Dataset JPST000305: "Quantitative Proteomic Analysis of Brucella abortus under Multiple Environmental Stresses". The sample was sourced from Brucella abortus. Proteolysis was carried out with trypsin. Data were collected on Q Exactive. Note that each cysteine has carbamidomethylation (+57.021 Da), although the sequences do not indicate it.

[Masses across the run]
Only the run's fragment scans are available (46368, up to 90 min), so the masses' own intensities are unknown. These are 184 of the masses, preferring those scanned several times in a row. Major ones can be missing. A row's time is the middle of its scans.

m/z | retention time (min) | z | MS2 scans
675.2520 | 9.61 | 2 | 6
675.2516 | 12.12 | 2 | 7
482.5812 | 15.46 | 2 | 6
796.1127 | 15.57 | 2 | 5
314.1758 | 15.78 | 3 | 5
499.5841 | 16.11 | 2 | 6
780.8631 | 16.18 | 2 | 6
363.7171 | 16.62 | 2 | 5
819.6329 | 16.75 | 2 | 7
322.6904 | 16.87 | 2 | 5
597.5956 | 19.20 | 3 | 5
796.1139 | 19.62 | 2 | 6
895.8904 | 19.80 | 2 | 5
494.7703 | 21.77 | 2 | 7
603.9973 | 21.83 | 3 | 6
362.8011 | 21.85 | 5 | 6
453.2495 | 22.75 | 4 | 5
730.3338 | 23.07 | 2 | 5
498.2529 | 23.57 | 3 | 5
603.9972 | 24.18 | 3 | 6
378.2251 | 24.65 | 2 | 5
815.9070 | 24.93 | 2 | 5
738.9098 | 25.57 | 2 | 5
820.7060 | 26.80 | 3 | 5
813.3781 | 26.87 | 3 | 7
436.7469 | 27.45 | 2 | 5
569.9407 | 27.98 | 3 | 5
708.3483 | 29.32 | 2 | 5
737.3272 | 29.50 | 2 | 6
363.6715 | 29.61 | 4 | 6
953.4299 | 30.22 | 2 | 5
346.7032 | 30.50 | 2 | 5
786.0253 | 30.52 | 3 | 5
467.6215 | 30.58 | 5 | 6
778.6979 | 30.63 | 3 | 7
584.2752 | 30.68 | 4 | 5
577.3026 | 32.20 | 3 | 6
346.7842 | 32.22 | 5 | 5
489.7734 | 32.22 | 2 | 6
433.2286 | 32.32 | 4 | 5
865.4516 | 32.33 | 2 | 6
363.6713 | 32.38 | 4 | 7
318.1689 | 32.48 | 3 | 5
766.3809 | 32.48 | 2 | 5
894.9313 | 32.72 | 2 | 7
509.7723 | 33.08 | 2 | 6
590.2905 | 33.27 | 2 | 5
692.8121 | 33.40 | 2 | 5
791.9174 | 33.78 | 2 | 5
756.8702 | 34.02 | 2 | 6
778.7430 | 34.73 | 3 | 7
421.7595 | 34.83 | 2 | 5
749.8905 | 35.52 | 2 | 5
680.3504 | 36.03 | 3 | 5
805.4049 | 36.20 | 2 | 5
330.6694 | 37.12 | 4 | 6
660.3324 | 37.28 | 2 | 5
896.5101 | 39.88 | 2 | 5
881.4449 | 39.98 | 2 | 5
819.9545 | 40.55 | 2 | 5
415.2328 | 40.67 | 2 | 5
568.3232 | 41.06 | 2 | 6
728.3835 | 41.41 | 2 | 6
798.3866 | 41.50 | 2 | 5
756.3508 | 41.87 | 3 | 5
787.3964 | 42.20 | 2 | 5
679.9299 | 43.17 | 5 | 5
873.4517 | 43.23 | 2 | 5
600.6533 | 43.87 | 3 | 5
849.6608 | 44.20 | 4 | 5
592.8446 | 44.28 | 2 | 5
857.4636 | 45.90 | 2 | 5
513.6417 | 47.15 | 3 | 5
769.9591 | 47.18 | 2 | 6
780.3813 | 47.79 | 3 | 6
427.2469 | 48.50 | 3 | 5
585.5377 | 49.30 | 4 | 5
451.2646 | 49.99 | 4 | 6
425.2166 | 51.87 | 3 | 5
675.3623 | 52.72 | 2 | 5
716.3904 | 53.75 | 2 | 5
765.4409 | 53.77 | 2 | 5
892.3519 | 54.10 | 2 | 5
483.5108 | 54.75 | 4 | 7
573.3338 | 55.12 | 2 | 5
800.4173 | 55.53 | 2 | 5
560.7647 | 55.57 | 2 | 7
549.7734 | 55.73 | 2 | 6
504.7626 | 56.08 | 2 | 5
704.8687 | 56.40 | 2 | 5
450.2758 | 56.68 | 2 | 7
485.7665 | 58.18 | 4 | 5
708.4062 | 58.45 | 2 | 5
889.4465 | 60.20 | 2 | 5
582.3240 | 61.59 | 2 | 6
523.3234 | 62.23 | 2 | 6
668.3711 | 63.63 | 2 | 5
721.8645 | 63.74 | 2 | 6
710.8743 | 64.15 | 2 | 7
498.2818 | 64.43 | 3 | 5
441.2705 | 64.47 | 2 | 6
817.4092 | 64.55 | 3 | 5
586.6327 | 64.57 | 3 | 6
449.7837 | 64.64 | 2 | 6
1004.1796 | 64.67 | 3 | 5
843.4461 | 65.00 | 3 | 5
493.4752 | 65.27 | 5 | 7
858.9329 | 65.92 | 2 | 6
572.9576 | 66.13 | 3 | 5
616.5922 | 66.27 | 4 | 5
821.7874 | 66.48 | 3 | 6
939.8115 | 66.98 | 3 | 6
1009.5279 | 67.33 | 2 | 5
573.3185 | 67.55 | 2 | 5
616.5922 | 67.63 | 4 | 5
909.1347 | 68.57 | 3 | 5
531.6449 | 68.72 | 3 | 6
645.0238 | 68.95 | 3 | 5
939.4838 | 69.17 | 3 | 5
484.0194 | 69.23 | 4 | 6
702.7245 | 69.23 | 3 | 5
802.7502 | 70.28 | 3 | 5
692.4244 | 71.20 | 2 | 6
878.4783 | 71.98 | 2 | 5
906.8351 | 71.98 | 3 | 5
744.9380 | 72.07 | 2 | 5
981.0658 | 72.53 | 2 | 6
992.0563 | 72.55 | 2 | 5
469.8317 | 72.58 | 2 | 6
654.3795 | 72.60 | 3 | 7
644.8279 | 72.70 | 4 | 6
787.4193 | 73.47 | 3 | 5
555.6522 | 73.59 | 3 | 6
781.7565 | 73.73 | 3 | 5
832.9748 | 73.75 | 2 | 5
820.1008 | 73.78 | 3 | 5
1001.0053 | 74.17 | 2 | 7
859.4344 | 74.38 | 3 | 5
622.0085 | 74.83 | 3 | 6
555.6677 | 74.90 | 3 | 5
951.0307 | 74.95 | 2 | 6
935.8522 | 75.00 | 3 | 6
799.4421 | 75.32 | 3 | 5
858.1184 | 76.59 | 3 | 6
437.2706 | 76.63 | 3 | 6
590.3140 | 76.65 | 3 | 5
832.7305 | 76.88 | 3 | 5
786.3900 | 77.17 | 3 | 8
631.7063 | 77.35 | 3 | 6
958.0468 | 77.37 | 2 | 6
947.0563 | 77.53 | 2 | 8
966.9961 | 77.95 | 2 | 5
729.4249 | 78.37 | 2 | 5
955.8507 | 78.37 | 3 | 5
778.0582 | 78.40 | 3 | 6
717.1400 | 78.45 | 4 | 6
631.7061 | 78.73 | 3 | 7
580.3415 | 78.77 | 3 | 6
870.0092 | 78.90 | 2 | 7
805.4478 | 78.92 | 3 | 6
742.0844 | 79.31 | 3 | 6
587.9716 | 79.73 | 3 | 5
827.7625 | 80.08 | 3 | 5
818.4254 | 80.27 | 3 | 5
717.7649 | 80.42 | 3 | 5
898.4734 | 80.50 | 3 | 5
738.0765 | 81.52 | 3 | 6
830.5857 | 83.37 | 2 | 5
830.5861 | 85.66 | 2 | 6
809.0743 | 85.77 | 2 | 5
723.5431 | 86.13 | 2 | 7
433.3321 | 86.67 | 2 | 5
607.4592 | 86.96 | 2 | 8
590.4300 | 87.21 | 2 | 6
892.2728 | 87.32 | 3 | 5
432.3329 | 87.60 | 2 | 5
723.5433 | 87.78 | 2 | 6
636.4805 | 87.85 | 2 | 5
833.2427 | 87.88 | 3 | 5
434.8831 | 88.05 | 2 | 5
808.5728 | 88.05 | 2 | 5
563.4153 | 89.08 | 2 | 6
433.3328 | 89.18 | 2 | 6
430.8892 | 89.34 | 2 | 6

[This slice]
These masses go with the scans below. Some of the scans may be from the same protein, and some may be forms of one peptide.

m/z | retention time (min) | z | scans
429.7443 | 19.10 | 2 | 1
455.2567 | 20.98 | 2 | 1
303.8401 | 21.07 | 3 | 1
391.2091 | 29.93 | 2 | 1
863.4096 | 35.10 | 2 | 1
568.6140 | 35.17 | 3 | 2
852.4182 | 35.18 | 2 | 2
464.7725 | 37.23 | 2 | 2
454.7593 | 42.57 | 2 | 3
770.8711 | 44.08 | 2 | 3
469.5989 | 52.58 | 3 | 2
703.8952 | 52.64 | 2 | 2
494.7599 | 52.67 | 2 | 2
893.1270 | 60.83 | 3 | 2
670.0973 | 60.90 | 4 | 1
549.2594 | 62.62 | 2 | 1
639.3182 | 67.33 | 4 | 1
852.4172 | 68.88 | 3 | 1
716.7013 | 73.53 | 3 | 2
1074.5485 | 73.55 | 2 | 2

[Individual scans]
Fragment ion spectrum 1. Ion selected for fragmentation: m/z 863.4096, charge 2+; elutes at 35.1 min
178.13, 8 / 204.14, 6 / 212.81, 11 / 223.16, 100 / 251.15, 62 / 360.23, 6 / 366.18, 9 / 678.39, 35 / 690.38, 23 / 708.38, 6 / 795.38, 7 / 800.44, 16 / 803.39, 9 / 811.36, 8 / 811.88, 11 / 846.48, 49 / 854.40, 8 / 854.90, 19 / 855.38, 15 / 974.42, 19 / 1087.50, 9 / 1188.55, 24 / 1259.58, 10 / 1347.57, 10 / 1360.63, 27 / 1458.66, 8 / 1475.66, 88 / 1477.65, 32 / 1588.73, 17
Explained peaks:
mz,ion
204.14,y2
360.23,y4
811.36,y8
974.42,y9
1087.50,y10
1188.55,y11
1259.58,y12
1360.63,y13
1475.66,y14
1588.73,y15
251.15,b2
366.18,b3
1458.66,y14-NH3
223.16,a2
854.40,p-H2O^2+
854.90,p-NH3^2+
Proposed sequence: HIDTATIYGNEEGVGK plus a sodium ion in place of a proton (+21.982 Da), site not determined, strong, 90%

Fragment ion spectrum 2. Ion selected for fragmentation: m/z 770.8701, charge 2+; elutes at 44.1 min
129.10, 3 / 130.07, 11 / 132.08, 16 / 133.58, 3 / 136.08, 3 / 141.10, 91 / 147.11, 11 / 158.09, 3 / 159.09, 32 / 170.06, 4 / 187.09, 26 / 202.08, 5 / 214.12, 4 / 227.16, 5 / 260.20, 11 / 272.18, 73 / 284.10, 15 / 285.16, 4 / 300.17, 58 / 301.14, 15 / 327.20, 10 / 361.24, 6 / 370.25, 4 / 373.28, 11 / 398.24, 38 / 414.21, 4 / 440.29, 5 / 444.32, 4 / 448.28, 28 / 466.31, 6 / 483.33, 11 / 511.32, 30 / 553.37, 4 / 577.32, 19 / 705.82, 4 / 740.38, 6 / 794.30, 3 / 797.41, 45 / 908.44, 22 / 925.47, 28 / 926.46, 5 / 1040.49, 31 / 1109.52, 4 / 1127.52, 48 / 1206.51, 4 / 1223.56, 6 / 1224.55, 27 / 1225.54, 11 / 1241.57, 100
Explained peaks:
mz,ion
147.11,y1
260.20,y2
361.24,y3
448.28,y4
577.32,y5
740.38,y6
797.41,y7
925.47,y8
1040.49,y9
1127.52,y10
1241.57,y11
300.17,b2
414.21,b3
129.10,y1-H2O
908.44,y8-NH3
1109.52,y10-H2O
1223.56,y11-H2O
705.82,y12-NH3^2+
272.18,a2
202.08,int(NS)
136.08,imm Y
159.09,imm W
Proposed sequence: LWNSDQGYESTLK, very strong, 99%

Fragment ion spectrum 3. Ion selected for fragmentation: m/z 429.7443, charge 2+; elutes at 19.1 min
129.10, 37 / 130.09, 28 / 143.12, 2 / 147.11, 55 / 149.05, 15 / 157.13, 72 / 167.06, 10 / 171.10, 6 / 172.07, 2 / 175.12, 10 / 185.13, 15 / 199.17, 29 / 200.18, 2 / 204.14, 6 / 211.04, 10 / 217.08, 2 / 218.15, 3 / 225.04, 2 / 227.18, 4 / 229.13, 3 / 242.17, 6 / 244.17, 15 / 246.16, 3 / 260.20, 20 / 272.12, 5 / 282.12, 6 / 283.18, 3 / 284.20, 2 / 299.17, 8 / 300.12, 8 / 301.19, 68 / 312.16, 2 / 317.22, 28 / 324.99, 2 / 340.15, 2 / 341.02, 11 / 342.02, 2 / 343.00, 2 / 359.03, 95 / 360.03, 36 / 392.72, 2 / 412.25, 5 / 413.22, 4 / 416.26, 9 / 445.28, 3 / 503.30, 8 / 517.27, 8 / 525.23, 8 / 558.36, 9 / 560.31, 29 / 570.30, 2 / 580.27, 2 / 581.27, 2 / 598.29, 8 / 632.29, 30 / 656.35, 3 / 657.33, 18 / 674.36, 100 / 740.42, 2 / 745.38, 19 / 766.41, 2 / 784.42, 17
Explained peaks:
mz,ion
175.12,y1
246.16,y2
416.26,y4
503.30,y5
560.31,y6
674.36,y7
299.17,b3
229.13,y2-NH3
656.35,y7-H2O
657.33,y7-NH3
157.13,a2
Proposed sequence: AINGSGIAR, very strong, 99%
Further peaks fit a co-eluting peptide: ILDSEPGK, 2+, precursor 429.73. Ions: y1 147.11, y2 204.14, b2 227.18, y3 301.19, y5 517.27, y6 632.29, y7 745.38

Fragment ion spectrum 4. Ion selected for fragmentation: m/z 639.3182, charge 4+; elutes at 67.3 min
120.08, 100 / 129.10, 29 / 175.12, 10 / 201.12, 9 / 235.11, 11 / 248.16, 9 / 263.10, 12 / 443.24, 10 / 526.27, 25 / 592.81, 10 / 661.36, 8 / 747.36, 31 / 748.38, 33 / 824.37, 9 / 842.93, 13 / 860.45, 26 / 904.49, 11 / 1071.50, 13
Explained peaks:
mz,ion
248.16,y2
1071.50,y10
747.36,b6
860.45,b7
129.10,y1-H2O
235.11,int(FD-CO)
263.10,int(FD)
120.08,imm F
Proposed sequence: IKENFDIFDFTLNGTDHDAITK, weak, 60%

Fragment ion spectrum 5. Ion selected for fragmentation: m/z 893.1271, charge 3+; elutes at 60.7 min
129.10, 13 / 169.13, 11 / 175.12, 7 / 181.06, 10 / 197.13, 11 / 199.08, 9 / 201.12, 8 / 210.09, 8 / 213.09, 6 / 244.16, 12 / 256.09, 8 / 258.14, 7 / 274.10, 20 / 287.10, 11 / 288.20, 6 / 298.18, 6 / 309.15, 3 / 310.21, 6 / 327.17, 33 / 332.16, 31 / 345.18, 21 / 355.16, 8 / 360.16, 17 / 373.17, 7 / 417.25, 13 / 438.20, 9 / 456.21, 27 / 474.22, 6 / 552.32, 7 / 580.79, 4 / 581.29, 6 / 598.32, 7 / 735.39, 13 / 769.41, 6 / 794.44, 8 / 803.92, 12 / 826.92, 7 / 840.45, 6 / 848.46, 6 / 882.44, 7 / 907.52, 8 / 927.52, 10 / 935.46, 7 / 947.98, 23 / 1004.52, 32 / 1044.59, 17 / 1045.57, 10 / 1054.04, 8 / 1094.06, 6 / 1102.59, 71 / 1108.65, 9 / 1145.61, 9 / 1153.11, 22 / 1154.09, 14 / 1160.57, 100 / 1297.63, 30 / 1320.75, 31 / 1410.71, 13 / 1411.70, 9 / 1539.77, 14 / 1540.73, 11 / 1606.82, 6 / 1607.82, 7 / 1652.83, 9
Explained peaks:
mz,ion
175.12,y1
288.20,y2
417.25,y3
935.46,y7
1160.57,y9
580.79,y9^2+
1297.63,y10
1410.71,y11
1539.77,y12
1652.83,y13
826.92,y13^2+
947.98,y15^2+
1004.52,y16^2+
1054.04,y17^2+
1102.59,y18^2+
1153.11,y19^2+
274.10,b3
373.17,b4
474.22,b5
882.44,y14-NH3^2+
1094.06,y18-NH3^2+
256.09,b3-H2O
355.16,b4-H2O
456.21,b5-H2O
345.18,a4
169.13,int(PV-CO)
197.13,int(PV)
201.12,int(VT)
258.14,int(GVT)
298.18,int(VTP)
310.21,int(PVL)
552.32,int(PVLNQ)
Proposed sequence: ESGVTPVLNQIELHPQFQQDELR, very strong, 99%

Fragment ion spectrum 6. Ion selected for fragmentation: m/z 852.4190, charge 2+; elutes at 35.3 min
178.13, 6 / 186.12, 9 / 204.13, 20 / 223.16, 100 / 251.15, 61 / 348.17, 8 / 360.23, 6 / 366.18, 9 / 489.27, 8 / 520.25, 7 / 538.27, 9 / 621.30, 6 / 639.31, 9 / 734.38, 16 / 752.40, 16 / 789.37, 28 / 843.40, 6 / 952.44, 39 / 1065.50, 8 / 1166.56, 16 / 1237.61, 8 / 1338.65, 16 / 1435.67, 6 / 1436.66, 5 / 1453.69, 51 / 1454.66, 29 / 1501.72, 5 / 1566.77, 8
Compared with scan 1, the neutral mass is about 21.98 Da lighter. Recurring here: that scan's b2, b3, y2 and y4. Shifted by that mass: scan 1's y8 to 789.37, y9 to 952.44, y11 to 1166.56, y12 to 1237.61, y13 to 1338.65.
Explained peaks:
mz,ion
204.13,y2
360.23,y4
489.27,y5
789.37,y8
952.44,y9
1166.56,y11
1237.61,y12
1338.65,y13
1453.69,y14
1566.77,y15
251.15,b2
366.18,b3
538.27,b5
639.31,b6
752.40,b7
186.12,y2-H2O
1435.67,y14-H2O
1436.66,y14-NH3
348.17,b3-H2O
520.25,b5-H2O
621.30,b6-H2O
734.38,b7-H2O
223.16,a2
843.40,p-H2O^2+
Proposed sequence: HIDTATIYGNEEGVGK, very strong, 99%

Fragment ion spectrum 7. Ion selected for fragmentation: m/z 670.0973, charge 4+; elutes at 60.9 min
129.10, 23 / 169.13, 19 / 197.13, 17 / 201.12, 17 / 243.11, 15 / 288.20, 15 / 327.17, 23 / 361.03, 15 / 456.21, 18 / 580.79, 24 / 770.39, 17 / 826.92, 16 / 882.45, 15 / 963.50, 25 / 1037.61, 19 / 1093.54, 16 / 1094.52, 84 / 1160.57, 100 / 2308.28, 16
Same neutral mass as scan 5, in a different charge state and at about the same time. The peaks in common include that scan's y2, y9, y9^2+ and y13^2+.
Explained peaks:
mz,ion
288.20,y2
1160.57,y9
580.79,y9^2+
770.39,y12^2+
826.92,y13^2+
882.45,y14-NH3^2+
456.21,b5-H2O
169.13,int(PV-CO)
197.13,int(PV)
201.12,int(VT)
243.11,int(NQ)
Proposed sequence: ESGVTPVLNQIELHPQFQQDELR, weak, 60%

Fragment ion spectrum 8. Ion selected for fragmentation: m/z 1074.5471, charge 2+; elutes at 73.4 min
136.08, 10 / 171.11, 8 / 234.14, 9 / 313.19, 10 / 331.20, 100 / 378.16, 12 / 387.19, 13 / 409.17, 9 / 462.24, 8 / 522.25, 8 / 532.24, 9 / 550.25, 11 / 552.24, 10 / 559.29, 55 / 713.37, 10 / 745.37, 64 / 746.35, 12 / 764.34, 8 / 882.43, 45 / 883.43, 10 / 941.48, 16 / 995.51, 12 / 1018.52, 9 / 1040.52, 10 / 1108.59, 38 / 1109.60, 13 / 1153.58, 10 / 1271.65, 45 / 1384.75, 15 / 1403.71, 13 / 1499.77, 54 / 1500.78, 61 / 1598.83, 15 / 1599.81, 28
Explained peaks:
mz,ion
234.14,y2
331.20,y3
462.24,y4
559.29,y5
745.37,y6
882.43,y7
995.51,y8
1108.59,y9
1271.65,y10
1384.75,y11
1499.77,y12
1598.83,y13
171.11,b2
387.19,b4
550.25,b5
764.34,b7
1153.58,b10
1403.71,b12
313.19,y3-H2O
532.24,b5-H2O
522.25,a5
378.16,int(DYV)
552.24,int(HWPM)
136.08,imm Y
1500.78,y12 M+1
Proposed sequence: LGTDYVDLYLIHWPMPSK, very strong, 99%

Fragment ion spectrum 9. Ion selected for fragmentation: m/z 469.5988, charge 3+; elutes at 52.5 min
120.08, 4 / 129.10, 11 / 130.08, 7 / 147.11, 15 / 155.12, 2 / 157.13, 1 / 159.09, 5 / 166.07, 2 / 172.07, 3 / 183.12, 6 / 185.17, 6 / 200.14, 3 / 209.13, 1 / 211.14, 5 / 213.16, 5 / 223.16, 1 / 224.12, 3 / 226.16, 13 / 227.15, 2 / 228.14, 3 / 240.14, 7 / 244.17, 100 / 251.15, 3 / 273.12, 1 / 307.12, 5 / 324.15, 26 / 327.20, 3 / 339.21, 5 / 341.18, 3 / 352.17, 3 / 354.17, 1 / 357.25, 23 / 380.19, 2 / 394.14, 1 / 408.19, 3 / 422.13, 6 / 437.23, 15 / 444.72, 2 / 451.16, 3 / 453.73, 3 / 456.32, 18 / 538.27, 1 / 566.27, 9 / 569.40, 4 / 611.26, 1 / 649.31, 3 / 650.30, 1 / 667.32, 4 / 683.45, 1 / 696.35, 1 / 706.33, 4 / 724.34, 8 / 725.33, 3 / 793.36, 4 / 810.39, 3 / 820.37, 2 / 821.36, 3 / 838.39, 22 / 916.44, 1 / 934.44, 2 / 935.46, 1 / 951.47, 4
Explained peaks:
mz,ion
147.11,y1
244.17,y2
357.25,y3
456.32,y4
569.40,y5
683.45,y6
437.23,b3
566.27,b4
667.32,b5
724.34,b6
838.39,b7
951.47,b8
129.10,y1-H2O
130.08,y1-NH3
226.16,y2-H2O
649.31,b5-H2O
706.33,b6-H2O
820.37,b7-H2O
821.36,b7-NH3
934.44,b8-NH3
810.39,a7
172.07,int(GN)
185.17,int(IV-CO)
200.14,int(NI-CO)
211.14,int(IP)
213.16,int(IV)
223.16,int(HI-CO)
228.14,int(NI)
251.15,int(HI)
273.12,int(TGN)
327.20,int(NIV)
380.19,int(HIE)
Proposed sequence: WHIETGNIVIPK, very strong, 99%

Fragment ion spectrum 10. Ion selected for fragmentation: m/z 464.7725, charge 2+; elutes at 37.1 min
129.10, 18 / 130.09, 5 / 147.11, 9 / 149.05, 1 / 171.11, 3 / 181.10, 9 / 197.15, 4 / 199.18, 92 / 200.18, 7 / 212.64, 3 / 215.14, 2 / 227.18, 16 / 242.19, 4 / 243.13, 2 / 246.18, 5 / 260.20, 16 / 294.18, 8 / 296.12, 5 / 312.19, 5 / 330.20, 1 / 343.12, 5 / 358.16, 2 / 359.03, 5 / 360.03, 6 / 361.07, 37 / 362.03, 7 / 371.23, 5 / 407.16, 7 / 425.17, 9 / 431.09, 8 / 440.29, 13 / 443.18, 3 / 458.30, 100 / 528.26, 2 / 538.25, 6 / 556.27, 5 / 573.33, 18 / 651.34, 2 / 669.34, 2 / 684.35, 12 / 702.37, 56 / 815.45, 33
Explained peaks:
mz,ion
147.11,y1
260.20,y2
458.30,y4
573.33,y5
702.37,y6
815.45,y7
227.18,b2
669.34,b6
129.10,y1-H2O
130.09,y1-NH3
242.19,y2-H2O
440.29,y4-H2O
684.35,y6-H2O
651.34,b6-H2O
215.14,int(TL)
243.13,int(LE)
294.18,int(PTL-H2O)
312.19,int(PTL)
358.16,int(LED)
443.18,int(EDPT)
Proposed sequence: LLEDPTLK, very strong, 99%

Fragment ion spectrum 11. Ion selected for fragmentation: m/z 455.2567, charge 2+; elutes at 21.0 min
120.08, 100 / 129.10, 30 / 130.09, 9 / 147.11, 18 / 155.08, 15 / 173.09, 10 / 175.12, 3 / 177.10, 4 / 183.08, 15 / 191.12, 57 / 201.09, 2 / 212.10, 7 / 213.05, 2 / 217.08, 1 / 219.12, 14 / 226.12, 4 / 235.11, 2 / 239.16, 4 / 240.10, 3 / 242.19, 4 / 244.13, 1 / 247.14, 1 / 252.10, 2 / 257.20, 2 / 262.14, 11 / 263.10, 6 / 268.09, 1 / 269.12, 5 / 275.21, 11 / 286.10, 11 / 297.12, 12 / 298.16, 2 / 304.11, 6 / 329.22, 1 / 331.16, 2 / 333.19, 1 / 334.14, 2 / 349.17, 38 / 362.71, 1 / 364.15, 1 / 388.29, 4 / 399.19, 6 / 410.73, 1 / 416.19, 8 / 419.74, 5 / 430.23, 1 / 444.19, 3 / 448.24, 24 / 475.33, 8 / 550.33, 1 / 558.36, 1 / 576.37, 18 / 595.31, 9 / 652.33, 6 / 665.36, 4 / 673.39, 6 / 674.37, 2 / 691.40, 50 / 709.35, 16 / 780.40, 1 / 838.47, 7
Explained peaks:
mz,ion
147.11,y1
275.21,y2
388.29,y3
475.33,y4
576.37,y5
691.40,y6
838.47,y7
419.74,y7^2+
334.14,b3
129.10,y1-H2O
130.09,y1-NH3
257.20,y2-H2O
558.36,y5-H2O
673.39,y6-H2O
674.37,y6-NH3
410.73,y7-H2O^2+
191.12,a2
217.08,int(DT)
235.11,int(FD-CO)
242.19,int(LK)
263.10,int(FD)
286.10,int(DTS-H2O)
304.11,int(DTS)
329.22,int(SLK)
364.15,int(FDT)
120.08,imm F
Proposed sequence: AFDTSLKK, very strong, 99%
Further peaks fit a co-eluting peptide: EAGGFVSDK, 2+, precursor 455.22. Ions: b2 201.09, y3 349.17, y4 448.24, y5 595.31, y6 652.33, y7 709.35

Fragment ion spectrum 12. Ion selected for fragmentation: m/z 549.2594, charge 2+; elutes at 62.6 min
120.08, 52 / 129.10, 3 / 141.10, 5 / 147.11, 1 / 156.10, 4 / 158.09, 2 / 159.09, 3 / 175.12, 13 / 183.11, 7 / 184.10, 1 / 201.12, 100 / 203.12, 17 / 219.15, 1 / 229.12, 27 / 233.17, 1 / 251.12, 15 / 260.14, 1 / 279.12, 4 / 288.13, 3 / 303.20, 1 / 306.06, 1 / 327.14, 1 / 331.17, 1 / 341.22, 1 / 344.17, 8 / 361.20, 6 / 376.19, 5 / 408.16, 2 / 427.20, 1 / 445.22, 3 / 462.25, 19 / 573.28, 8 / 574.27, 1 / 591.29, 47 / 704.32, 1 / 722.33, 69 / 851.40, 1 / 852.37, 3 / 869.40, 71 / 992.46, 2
Explained peaks:
mz,ion
175.12,y1
361.20,y2
462.25,y3
591.29,y4
722.33,y5
869.40,y6
229.12,b2
376.19,b3
158.09,y1-NH3
344.17,y2-NH3
445.22,y3-NH3
573.28,y4-H2O
704.32,y5-H2O
851.40,y6-H2O
852.37,y6-NH3
201.12,a2
251.12,int(FM-CO)
260.14,int(TW-CO)
279.12,int(FM)
288.13,int(TW)
408.16,int(FME)
120.08,imm F
159.09,imm W
Proposed sequence: DLFMETWR, very strong, 99%

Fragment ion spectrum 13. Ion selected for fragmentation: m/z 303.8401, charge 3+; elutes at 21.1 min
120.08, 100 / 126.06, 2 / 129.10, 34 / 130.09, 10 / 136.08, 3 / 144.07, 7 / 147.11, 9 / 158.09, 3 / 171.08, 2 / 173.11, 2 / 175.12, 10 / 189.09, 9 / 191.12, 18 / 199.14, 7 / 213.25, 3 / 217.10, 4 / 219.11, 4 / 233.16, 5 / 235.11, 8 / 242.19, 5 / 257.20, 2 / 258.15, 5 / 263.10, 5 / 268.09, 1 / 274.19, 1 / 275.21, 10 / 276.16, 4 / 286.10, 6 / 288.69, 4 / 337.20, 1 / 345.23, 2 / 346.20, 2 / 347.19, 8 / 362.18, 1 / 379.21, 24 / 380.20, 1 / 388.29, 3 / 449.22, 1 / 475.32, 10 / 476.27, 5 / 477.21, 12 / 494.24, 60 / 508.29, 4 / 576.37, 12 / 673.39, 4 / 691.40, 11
The same neutral mass as scan 11, at another charge and at about the same time. Shared peaks include scan 11's y1, y2, y3, y4, y5 and y6.
Explained peaks:
mz,ion
147.11,y1
275.21,y2
388.29,y3
475.32,y4
576.37,y5
288.69,y5^2+
691.40,y6
346.20,y6^2+
219.11,b2
129.10,y1-H2O
130.09,y1-NH3
673.39,y6-H2O
337.20,y6-H2O^2+
191.12,a2
171.08,int(TS-H2O)
189.09,int(TS)
242.19,int(LK)
263.10,int(FD)
120.08,imm F
Proposed sequence: AFDTSLKK, very strong, 99%

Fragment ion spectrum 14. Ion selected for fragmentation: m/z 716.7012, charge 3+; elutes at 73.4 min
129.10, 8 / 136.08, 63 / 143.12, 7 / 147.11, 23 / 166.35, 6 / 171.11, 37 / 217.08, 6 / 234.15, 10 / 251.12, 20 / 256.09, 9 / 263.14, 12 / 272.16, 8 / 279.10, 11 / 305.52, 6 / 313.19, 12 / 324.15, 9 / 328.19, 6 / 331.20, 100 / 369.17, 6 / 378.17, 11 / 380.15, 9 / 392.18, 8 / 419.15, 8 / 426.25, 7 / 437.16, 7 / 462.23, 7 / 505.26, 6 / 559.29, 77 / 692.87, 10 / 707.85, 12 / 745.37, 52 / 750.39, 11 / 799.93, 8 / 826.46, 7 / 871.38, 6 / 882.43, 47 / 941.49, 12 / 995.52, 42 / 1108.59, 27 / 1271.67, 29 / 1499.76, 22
Same neutral mass as scan 8, in a different charge state and at about the same time. Shared peaks include scan 8's y4, y5, y6, y7, y8, y9, y10 and y12.
Explained peaks:
mz,ion
234.15,y2
331.20,y3
462.23,y4
559.29,y5
745.37,y6
882.43,y7
995.52,y8
1108.59,y9
1271.67,y10
692.87,y11^2+
1499.76,y12
750.39,y12^2+
799.93,y13^2+
171.11,b2
272.16,b3
129.10,y1-H2O
313.19,y3-H2O
369.17,b4-H2O
143.12,a2
217.08,int(TD)
263.14,int(YV)
279.10,int(DY)
324.15,int(HW)
328.19,int(VDL)
378.17,int(DYV)
380.15,int(TDY)
392.18,int(DLY)
437.16,int(GTDY)
505.26,int(DLYL)
136.08,imm Y
Proposed sequence: LGTDYVDLYLIHWPMPSK, very strong, 99%

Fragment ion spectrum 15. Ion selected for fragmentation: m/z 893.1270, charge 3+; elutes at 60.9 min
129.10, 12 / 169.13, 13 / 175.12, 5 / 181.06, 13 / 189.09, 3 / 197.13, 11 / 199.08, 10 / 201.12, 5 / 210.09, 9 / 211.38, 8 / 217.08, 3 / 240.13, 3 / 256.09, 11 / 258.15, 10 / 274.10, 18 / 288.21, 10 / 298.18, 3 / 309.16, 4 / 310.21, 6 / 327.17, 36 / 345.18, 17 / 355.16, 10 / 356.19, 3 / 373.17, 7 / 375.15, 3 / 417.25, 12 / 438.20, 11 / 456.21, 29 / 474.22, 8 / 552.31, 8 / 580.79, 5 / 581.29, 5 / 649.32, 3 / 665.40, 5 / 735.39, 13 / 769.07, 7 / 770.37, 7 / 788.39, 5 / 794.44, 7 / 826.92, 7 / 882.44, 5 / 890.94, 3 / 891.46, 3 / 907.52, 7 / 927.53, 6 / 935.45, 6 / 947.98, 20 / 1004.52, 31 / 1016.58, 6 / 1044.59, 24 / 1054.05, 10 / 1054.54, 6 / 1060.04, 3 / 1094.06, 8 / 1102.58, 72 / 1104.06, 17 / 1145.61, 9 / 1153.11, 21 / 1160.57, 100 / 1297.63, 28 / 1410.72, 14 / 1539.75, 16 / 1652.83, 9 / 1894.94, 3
Same precursor as scan 5 and at about the same time. The peaks in common include scan 5's y12, y13, y13^2+, y15^2+, y16^2+, y17^2+, y18^2+ and y19^2+.
Explained peaks:
mz,ion
175.12,y1
288.21,y2
417.25,y3
788.39,y6
935.45,y7
1160.57,y9
580.79,y9^2+
1297.63,y10
649.32,y10^2+
1410.72,y11
1539.75,y12
770.37,y12^2+
1652.83,y13
826.92,y13^2+
1894.94,y15
947.98,y15^2+
1004.52,y16^2+
1054.05,y17^2+
1102.58,y18^2+
1153.11,y19^2+
217.08,b2
274.10,b3
373.17,b4
474.22,b5
882.44,y14-NH3^2+
1094.06,y18-NH3^2+
256.09,b3-H2O
355.16,b4-H2O
456.21,b5-H2O
189.09,a2
345.18,a4
169.13,int(PV-CO)
197.13,int(PV)
201.12,int(VT)
240.13,int(GVT-H2O)
258.15,int(GVT)
298.18,int(VTP)
310.21,int(PVL)
356.19,int(LNQ)
552.31,int(PVLNQ)
665.40,int(PVLNQI)
581.29,y9^2+ M+1
Proposed sequence: ESGVTPVLNQIELHPQFQQDELR, very strong, 99%

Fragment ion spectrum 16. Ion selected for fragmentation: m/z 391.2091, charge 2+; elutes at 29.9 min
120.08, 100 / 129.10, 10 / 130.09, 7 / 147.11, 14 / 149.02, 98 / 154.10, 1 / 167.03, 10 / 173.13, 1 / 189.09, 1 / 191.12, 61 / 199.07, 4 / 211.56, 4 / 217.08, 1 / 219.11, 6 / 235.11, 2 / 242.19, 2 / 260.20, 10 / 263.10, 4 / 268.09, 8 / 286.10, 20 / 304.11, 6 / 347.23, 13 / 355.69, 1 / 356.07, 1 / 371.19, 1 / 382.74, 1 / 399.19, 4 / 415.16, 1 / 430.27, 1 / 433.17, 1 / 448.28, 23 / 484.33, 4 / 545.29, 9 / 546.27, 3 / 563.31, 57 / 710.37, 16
Compared with scan 13, the neutral mass is about 128.09 Da lighter. Shared peaks include that scan's b2 and y1. Moved by the same mass: scan 13's y3 to 260.20 (y2 here), y4 to 347.23 (y3 here), y5 to 448.28 (y4 here), y6 to 563.31 (y5 here).
Explained peaks:
mz,ion
147.11,y1
260.20,y2
347.23,y3
448.28,y4
563.31,y5
710.37,y6
355.69,y6^2+
219.11,b2
129.10,y1-H2O
130.09,y1-NH3
242.19,y2-H2O
430.27,y4-H2O
545.29,y5-H2O
546.27,y5-NH3
191.12,a2
189.09,int(TS)
199.07,int(DT-H2O)
217.08,int(DT)
235.11,int(FD-CO)
263.10,int(FD)
286.10,int(DTS-H2O)
304.11,int(DTS)
120.08,imm F
Proposed sequence: AFDTSLK, very strong, 99%

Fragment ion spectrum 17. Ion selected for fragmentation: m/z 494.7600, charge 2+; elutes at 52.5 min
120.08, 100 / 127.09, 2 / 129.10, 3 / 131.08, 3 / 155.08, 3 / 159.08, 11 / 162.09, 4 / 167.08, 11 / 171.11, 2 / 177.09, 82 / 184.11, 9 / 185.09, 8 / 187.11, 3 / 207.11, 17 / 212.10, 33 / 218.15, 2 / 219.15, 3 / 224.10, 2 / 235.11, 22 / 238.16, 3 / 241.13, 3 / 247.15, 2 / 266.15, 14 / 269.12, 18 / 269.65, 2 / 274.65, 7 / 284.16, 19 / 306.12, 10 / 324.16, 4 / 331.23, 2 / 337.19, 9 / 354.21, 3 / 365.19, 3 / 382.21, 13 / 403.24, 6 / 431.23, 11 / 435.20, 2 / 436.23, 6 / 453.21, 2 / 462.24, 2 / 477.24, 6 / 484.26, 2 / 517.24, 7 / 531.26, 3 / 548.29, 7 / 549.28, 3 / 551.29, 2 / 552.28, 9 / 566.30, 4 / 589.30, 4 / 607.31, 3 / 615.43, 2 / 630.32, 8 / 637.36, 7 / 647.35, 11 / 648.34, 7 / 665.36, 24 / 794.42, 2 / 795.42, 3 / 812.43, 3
Explained peaks:
mz,ion
177.09,y2
324.16,y3
607.31,y6
171.11,b2
382.21,b4
566.30,b6
665.36,b7
812.43,b8
589.30,y6-H2O
365.19,b4-NH3
462.24,b5-NH3
548.29,b6-H2O
647.35,b7-H2O
648.34,b7-NH3
794.42,b8-H2O
354.21,a4
127.09,int(GP-CO)
155.08,int(GP)
167.08,int(PS-H2O)
184.11,int(PN-CO)
185.09,int(PS)
187.11,int(SV)
207.11,int(FS-CO)
212.10,int(PN)
219.15,int(VF-CO)
235.11,int(FS)
247.15,int(VF)
266.15,int(PSV-H2O)
269.12,int(GPN)
284.16,int(PSV)
431.23,int(PSVF)
120.08,imm F
Proposed sequence: IGPNPSVFSA, very strong, 99%

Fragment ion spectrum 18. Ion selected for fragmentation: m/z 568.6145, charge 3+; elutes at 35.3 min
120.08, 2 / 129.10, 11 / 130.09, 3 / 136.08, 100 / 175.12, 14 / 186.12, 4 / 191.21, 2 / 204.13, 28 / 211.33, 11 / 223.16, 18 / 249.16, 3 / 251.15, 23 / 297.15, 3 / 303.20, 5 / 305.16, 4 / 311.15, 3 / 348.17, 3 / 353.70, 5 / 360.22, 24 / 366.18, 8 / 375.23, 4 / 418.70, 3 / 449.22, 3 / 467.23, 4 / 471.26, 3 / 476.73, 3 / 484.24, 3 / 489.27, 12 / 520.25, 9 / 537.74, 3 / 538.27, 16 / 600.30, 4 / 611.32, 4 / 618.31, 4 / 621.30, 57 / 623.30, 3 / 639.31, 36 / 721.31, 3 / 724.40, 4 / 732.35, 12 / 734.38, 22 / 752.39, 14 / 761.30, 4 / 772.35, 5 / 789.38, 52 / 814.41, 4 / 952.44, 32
Same neutral mass as scan 6, in a different charge state and at about the same time. Recurring here: that scan's b5, b6, b7, y2, y4, y5, y8 and y9.
Explained peaks:
mz,ion
204.13,y2
303.20,y3
360.22,y4
489.27,y5
618.31,y6
732.35,y7
789.38,y8
952.44,y9
476.73,y9^2+
251.15,b2
366.18,b3
467.23,b4
538.27,b5
639.31,b6
752.39,b7
129.10,y1-H2O
130.09,y1-NH3
186.12,y2-H2O
471.26,y5-H2O
600.30,y6-H2O
772.35,y8-NH3
348.17,b3-H2O
449.22,b4-H2O
520.25,b5-H2O
621.30,b6-H2O
311.15,b6-H2O^2+
734.38,b7-H2O
223.16,a2
724.40,a7
136.08,imm Y
Proposed sequence: HIDTATIYGNEEGVGK, very strong, 99%

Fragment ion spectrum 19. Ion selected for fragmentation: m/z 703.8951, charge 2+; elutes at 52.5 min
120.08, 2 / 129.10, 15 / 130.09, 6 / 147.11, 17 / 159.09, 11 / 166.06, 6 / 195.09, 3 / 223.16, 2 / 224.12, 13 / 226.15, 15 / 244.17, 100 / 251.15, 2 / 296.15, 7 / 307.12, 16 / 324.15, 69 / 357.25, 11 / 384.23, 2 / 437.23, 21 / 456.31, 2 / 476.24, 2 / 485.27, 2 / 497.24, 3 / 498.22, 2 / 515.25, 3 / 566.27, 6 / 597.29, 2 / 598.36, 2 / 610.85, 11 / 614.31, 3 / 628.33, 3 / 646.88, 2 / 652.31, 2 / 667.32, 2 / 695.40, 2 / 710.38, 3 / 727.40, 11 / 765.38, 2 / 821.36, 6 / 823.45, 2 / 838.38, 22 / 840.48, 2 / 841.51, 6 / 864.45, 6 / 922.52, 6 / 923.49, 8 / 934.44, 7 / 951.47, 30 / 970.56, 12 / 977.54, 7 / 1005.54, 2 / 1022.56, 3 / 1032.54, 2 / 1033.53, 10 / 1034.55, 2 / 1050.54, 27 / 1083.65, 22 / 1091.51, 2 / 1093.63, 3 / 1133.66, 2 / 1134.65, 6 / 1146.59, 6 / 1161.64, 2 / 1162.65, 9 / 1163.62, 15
Same neutral mass as scan 9, at another charge and at about the same time. Recurring here: scan 9's b4, b5, b7, b8, y1, y2, y3 and y4.
Explained peaks:
mz,ion
147.11,y1
244.17,y2
357.25,y3
456.31,y4
841.51,y8
970.56,y9
1083.65,y10
610.85,y11^2+
324.15,b2
437.23,b3
566.27,b4
667.32,b5
838.38,b7
951.47,b8
476.24,b8^2+
1050.54,b9
1163.62,b10
129.10,y1-H2O
130.09,y1-NH3
226.15,y2-H2O
821.36,b7-NH3
934.44,b8-NH3
1032.54,b9-H2O
1146.59,b10-NH3
296.15,a2
223.16,int(HI-CO)
251.15,int(HI)
384.23,int(GNIV)
159.09,imm W
Proposed sequence: WHIETGNIVIPK, very strong, 99%

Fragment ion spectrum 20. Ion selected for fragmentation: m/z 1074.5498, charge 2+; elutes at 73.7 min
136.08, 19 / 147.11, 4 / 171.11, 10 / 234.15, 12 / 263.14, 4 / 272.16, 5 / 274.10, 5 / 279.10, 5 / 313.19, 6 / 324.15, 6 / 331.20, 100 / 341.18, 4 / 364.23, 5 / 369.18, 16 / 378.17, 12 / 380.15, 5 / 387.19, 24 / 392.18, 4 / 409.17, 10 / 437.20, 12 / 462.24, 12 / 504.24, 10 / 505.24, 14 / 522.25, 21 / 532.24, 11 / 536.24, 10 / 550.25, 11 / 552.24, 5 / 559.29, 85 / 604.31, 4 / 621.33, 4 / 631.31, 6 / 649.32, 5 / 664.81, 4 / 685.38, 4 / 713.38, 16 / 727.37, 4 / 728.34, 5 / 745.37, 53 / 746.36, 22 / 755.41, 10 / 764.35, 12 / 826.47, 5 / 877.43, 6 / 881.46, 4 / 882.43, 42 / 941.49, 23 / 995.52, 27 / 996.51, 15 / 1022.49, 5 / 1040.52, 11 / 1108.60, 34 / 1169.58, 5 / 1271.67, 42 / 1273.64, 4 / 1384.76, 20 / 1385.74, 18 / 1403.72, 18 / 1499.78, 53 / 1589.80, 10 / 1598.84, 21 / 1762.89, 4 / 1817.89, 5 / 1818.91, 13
The same neutral mass as scan 14, at another charge and at about the same time. Recurring here: that scan's y4, y5, y6, y7, y8, y9, y10 and y12.
Explained peaks:
mz,ion
147.11,y1
234.15,y2
331.20,y3
462.24,y4
559.29,y5
745.37,y6
882.43,y7
995.52,y8
1108.60,y9
1271.67,y10
1384.76,y11
1499.78,y12
1598.84,y13
881.46,y14^2+
171.11,b2
272.16,b3
387.19,b4
550.25,b5
649.32,b6
764.35,b7
877.43,b8
1403.72,b12
1589.80,b13
1817.89,b15
313.19,y3-H2O
728.34,y6-NH3
369.18,b4-H2O
532.24,b5-H2O
631.31,b6-H2O
1022.49,b9-H2O
522.25,a5
263.14,int(YV)
274.10,int(GTD)
279.10,int(DY)
324.15,int(HW)
364.23,int(LIH)
378.17,int(DYV)
380.15,int(TDY)
552.24,int(HWPM)
136.08,imm Y
Proposed sequence: LGTDYVDLYLIHWPMPSK, very strong, 99%

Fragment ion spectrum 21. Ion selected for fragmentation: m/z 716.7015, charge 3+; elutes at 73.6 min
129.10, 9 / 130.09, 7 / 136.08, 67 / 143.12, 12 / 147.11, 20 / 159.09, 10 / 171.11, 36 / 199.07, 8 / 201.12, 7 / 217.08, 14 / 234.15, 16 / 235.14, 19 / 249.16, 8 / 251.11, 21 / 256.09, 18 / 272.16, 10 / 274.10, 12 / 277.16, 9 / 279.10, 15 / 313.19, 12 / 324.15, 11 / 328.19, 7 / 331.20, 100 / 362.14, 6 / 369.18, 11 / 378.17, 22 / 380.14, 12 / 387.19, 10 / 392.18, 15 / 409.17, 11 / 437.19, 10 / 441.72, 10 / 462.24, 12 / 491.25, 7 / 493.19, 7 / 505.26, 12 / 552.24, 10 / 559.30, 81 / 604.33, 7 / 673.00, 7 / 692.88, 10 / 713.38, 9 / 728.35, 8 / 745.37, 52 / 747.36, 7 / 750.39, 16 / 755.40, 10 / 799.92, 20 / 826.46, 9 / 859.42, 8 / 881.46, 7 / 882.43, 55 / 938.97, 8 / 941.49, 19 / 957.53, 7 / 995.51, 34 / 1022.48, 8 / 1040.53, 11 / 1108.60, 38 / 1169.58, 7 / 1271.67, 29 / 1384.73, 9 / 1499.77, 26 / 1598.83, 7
Same precursor as scan 14 and at about the same time. The peaks in common include that scan's y7, y8, y9, y10, y11^2+, y12, y12^2+ and y13^2+.
Explained peaks:
mz,ion
147.11,y1
234.15,y2
331.20,y3
462.24,y4
559.30,y5
745.37,y6
882.43,y7
441.72,y7^2+
995.51,y8
1108.60,y9
1271.67,y10
1384.73,y11
692.88,y11^2+
1499.77,y12
750.39,y12^2+
799.92,y13^2+
881.46,y14^2+
938.97,y15^2+
171.11,b2
272.16,b3
387.19,b4
129.10,y1-H2O
130.09,y1-NH3
313.19,y3-H2O
728.35,y6-NH3
369.18,b4-H2O
859.42,b8-H2O
1022.48,b9-H2O
143.12,a2
199.07,int(TD-H2O)
217.08,int(TD)
249.16,int(LY-CO)
256.09,int(GTD-H2O)
274.10,int(GTD)
277.16,int(LY)
279.10,int(DY)
324.15,int(HW)
328.19,int(VDL)
362.14,int(TDY-H2O)
378.17,int(DYV)
380.14,int(TDY)
392.18,int(DLY)
491.25,int(YVDL)
493.19,int(DYVD)
505.26,int(DLYL)
552.24,int(HWPM)
136.08,imm Y
Proposed sequence: LGTDYVDLYLIHWPMPSK, very strong, 99%

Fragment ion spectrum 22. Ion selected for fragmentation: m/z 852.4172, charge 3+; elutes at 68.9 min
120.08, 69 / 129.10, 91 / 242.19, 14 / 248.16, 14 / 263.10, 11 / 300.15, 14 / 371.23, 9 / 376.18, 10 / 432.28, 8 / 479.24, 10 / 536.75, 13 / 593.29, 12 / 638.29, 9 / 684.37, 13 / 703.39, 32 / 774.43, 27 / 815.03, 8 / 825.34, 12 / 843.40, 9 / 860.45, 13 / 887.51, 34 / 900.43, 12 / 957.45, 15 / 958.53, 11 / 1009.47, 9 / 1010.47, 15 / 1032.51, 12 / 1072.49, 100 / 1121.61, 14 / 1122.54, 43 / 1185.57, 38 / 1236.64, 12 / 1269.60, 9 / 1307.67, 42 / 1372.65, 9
Explained peaks:
mz,ion
248.16,y2
432.28,y4
684.37,y6
900.43,y8
957.45,y9
479.24,y9^2+
1072.49,y10
536.75,y10^2+
1185.57,y11
593.29,y11^2+
242.19,b2
371.23,b3
860.45,b7
1122.54,b9
1269.60,b10
129.10,y1-H2O
263.10,int(FD)
300.15,int(DAI)
376.18,int(FDI)
120.08,imm F
Proposed sequence: IKENFDIFDFTLN(deam)GTDHDAITK, strong, 90%

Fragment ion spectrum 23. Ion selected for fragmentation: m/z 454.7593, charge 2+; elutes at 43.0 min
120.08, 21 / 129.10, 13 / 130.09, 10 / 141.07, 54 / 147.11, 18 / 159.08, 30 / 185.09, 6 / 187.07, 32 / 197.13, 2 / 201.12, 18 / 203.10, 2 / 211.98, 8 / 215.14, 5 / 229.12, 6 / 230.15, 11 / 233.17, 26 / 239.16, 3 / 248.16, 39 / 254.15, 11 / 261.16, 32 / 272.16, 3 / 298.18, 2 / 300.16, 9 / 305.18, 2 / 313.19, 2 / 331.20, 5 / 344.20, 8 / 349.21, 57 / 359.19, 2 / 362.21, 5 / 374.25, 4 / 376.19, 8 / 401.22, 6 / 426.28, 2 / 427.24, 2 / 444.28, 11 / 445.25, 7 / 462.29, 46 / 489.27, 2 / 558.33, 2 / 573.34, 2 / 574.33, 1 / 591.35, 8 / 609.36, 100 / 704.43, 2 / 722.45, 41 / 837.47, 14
Explained peaks:
mz,ion
147.11,y1
248.16,y2
349.21,y3
462.29,y4
609.36,y5
305.18,y5^2+
722.45,y6
837.47,y7
187.07,b2
300.16,b3
129.10,y1-H2O
130.09,y1-NH3
230.15,y2-H2O
331.20,y3-H2O
444.28,y4-H2O
591.35,y5-H2O
704.43,y6-H2O
159.08,a2
272.16,a3
185.09,int(TT-H2O)
197.13,int(LT-H2O)
201.12,int(DI-CO)
203.10,int(TT)
215.14,int(LT)
229.12,int(DI)
233.17,int(IF-CO)
261.16,int(IF)
344.20,int(FLT-H2O)
362.21,int(FLT)
374.25,int(IFL)
376.19,int(DIF)
489.27,int(DIFL)
120.08,imm F
Proposed sequence: ADIFLTTK, very strong, 99%

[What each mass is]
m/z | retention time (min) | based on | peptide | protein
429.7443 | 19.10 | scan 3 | AINGSGIAR | Oxidoreductase, aldo/keto reductase family (Q579R2)
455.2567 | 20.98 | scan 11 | AFDTSLKK | Oxidoreductase, aldo/keto reductase family (Q579R2)
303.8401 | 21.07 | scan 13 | AFDTSLKK | Oxidoreductase, aldo/keto reductase family (Q579R2)
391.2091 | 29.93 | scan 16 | AFDTSLK | Oxidoreductase, aldo/keto reductase family (Q579R2)
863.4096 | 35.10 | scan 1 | HIDTATIYGNEEGVGK plus a sodium ion in place of a proton (+21.982 Da), site not determined | Oxidoreductase, aldo/keto reductase family (Q579R2)
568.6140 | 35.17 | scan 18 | HIDTATIYGNEEGVGK | Oxidoreductase, aldo/keto reductase family (Q579R2)
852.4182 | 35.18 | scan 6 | HIDTATIYGNEEGVGK | Oxidoreductase, aldo/keto reductase family (Q579R2)
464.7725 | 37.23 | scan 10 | LLEDPTLK | Oxidoreductase, aldo/keto reductase family (Q579R2)
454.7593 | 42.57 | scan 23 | ADIFLTTK | Oxidoreductase, aldo/keto reductase family (Q579R2)
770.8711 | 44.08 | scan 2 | LWNSDQGYESTLK | Oxidoreductase, aldo/keto reductase family (Q579R2)
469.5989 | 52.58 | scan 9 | WHIETGNIVIPK | Oxidoreductase, aldo/keto reductase family (Q579R2)
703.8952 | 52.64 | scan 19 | WHIETGNIVIPK | Oxidoreductase, aldo/keto reductase family (Q579R2)
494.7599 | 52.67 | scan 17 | IGPNPSVFSA | Oxidoreductase, aldo/keto reductase family (Q579R2)
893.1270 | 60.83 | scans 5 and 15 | ESGVTPVLNQIELHPQFQQDELR | Oxidoreductase, aldo/keto reductase family (Q579R2)
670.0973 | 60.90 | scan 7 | ESGVTPVLNQIELHPQFQQDELR (uncertain) | Oxidoreductase, aldo/keto reductase family (Q579R2), if the peptide is right
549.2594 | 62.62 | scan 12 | DLFMETWR | Oxidoreductase, aldo/keto reductase family (Q579R2)
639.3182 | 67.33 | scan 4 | IKENFDIFDFTLNGTDHDAITK (uncertain) | Oxidoreductase, aldo/keto reductase family (Q579R2), if the peptide is right
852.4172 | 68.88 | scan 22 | IKENFDIFDFTLN(deam)GTDHDAITK | Oxidoreductase, aldo/keto reductase family (Q579R2)
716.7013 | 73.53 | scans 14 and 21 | LGTDYVDLYLIHWPMPSK | Oxidoreductase, aldo/keto reductase family (Q579R2)
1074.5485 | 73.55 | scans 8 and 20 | LGTDYVDLYLIHWPMPSK | Oxidoreductase, aldo/keto reductase family (Q579R2)

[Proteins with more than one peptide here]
- Scans 1, 2, 3, 5, 6, 8, 9, 10, 11, 12, 13, 14, 15, 16, 17, 18, 19, 20, 21, 22 and 23: 13 peptides of Oxidoreductase, aldo/keto reductase family (BruAb2_0178, Q579R2). These scans cover residues 43-122, 152-174, 195-202, 219-230, 237-258 and 266-275 of its 275 residues. Scans 4 and 7 may belong here too.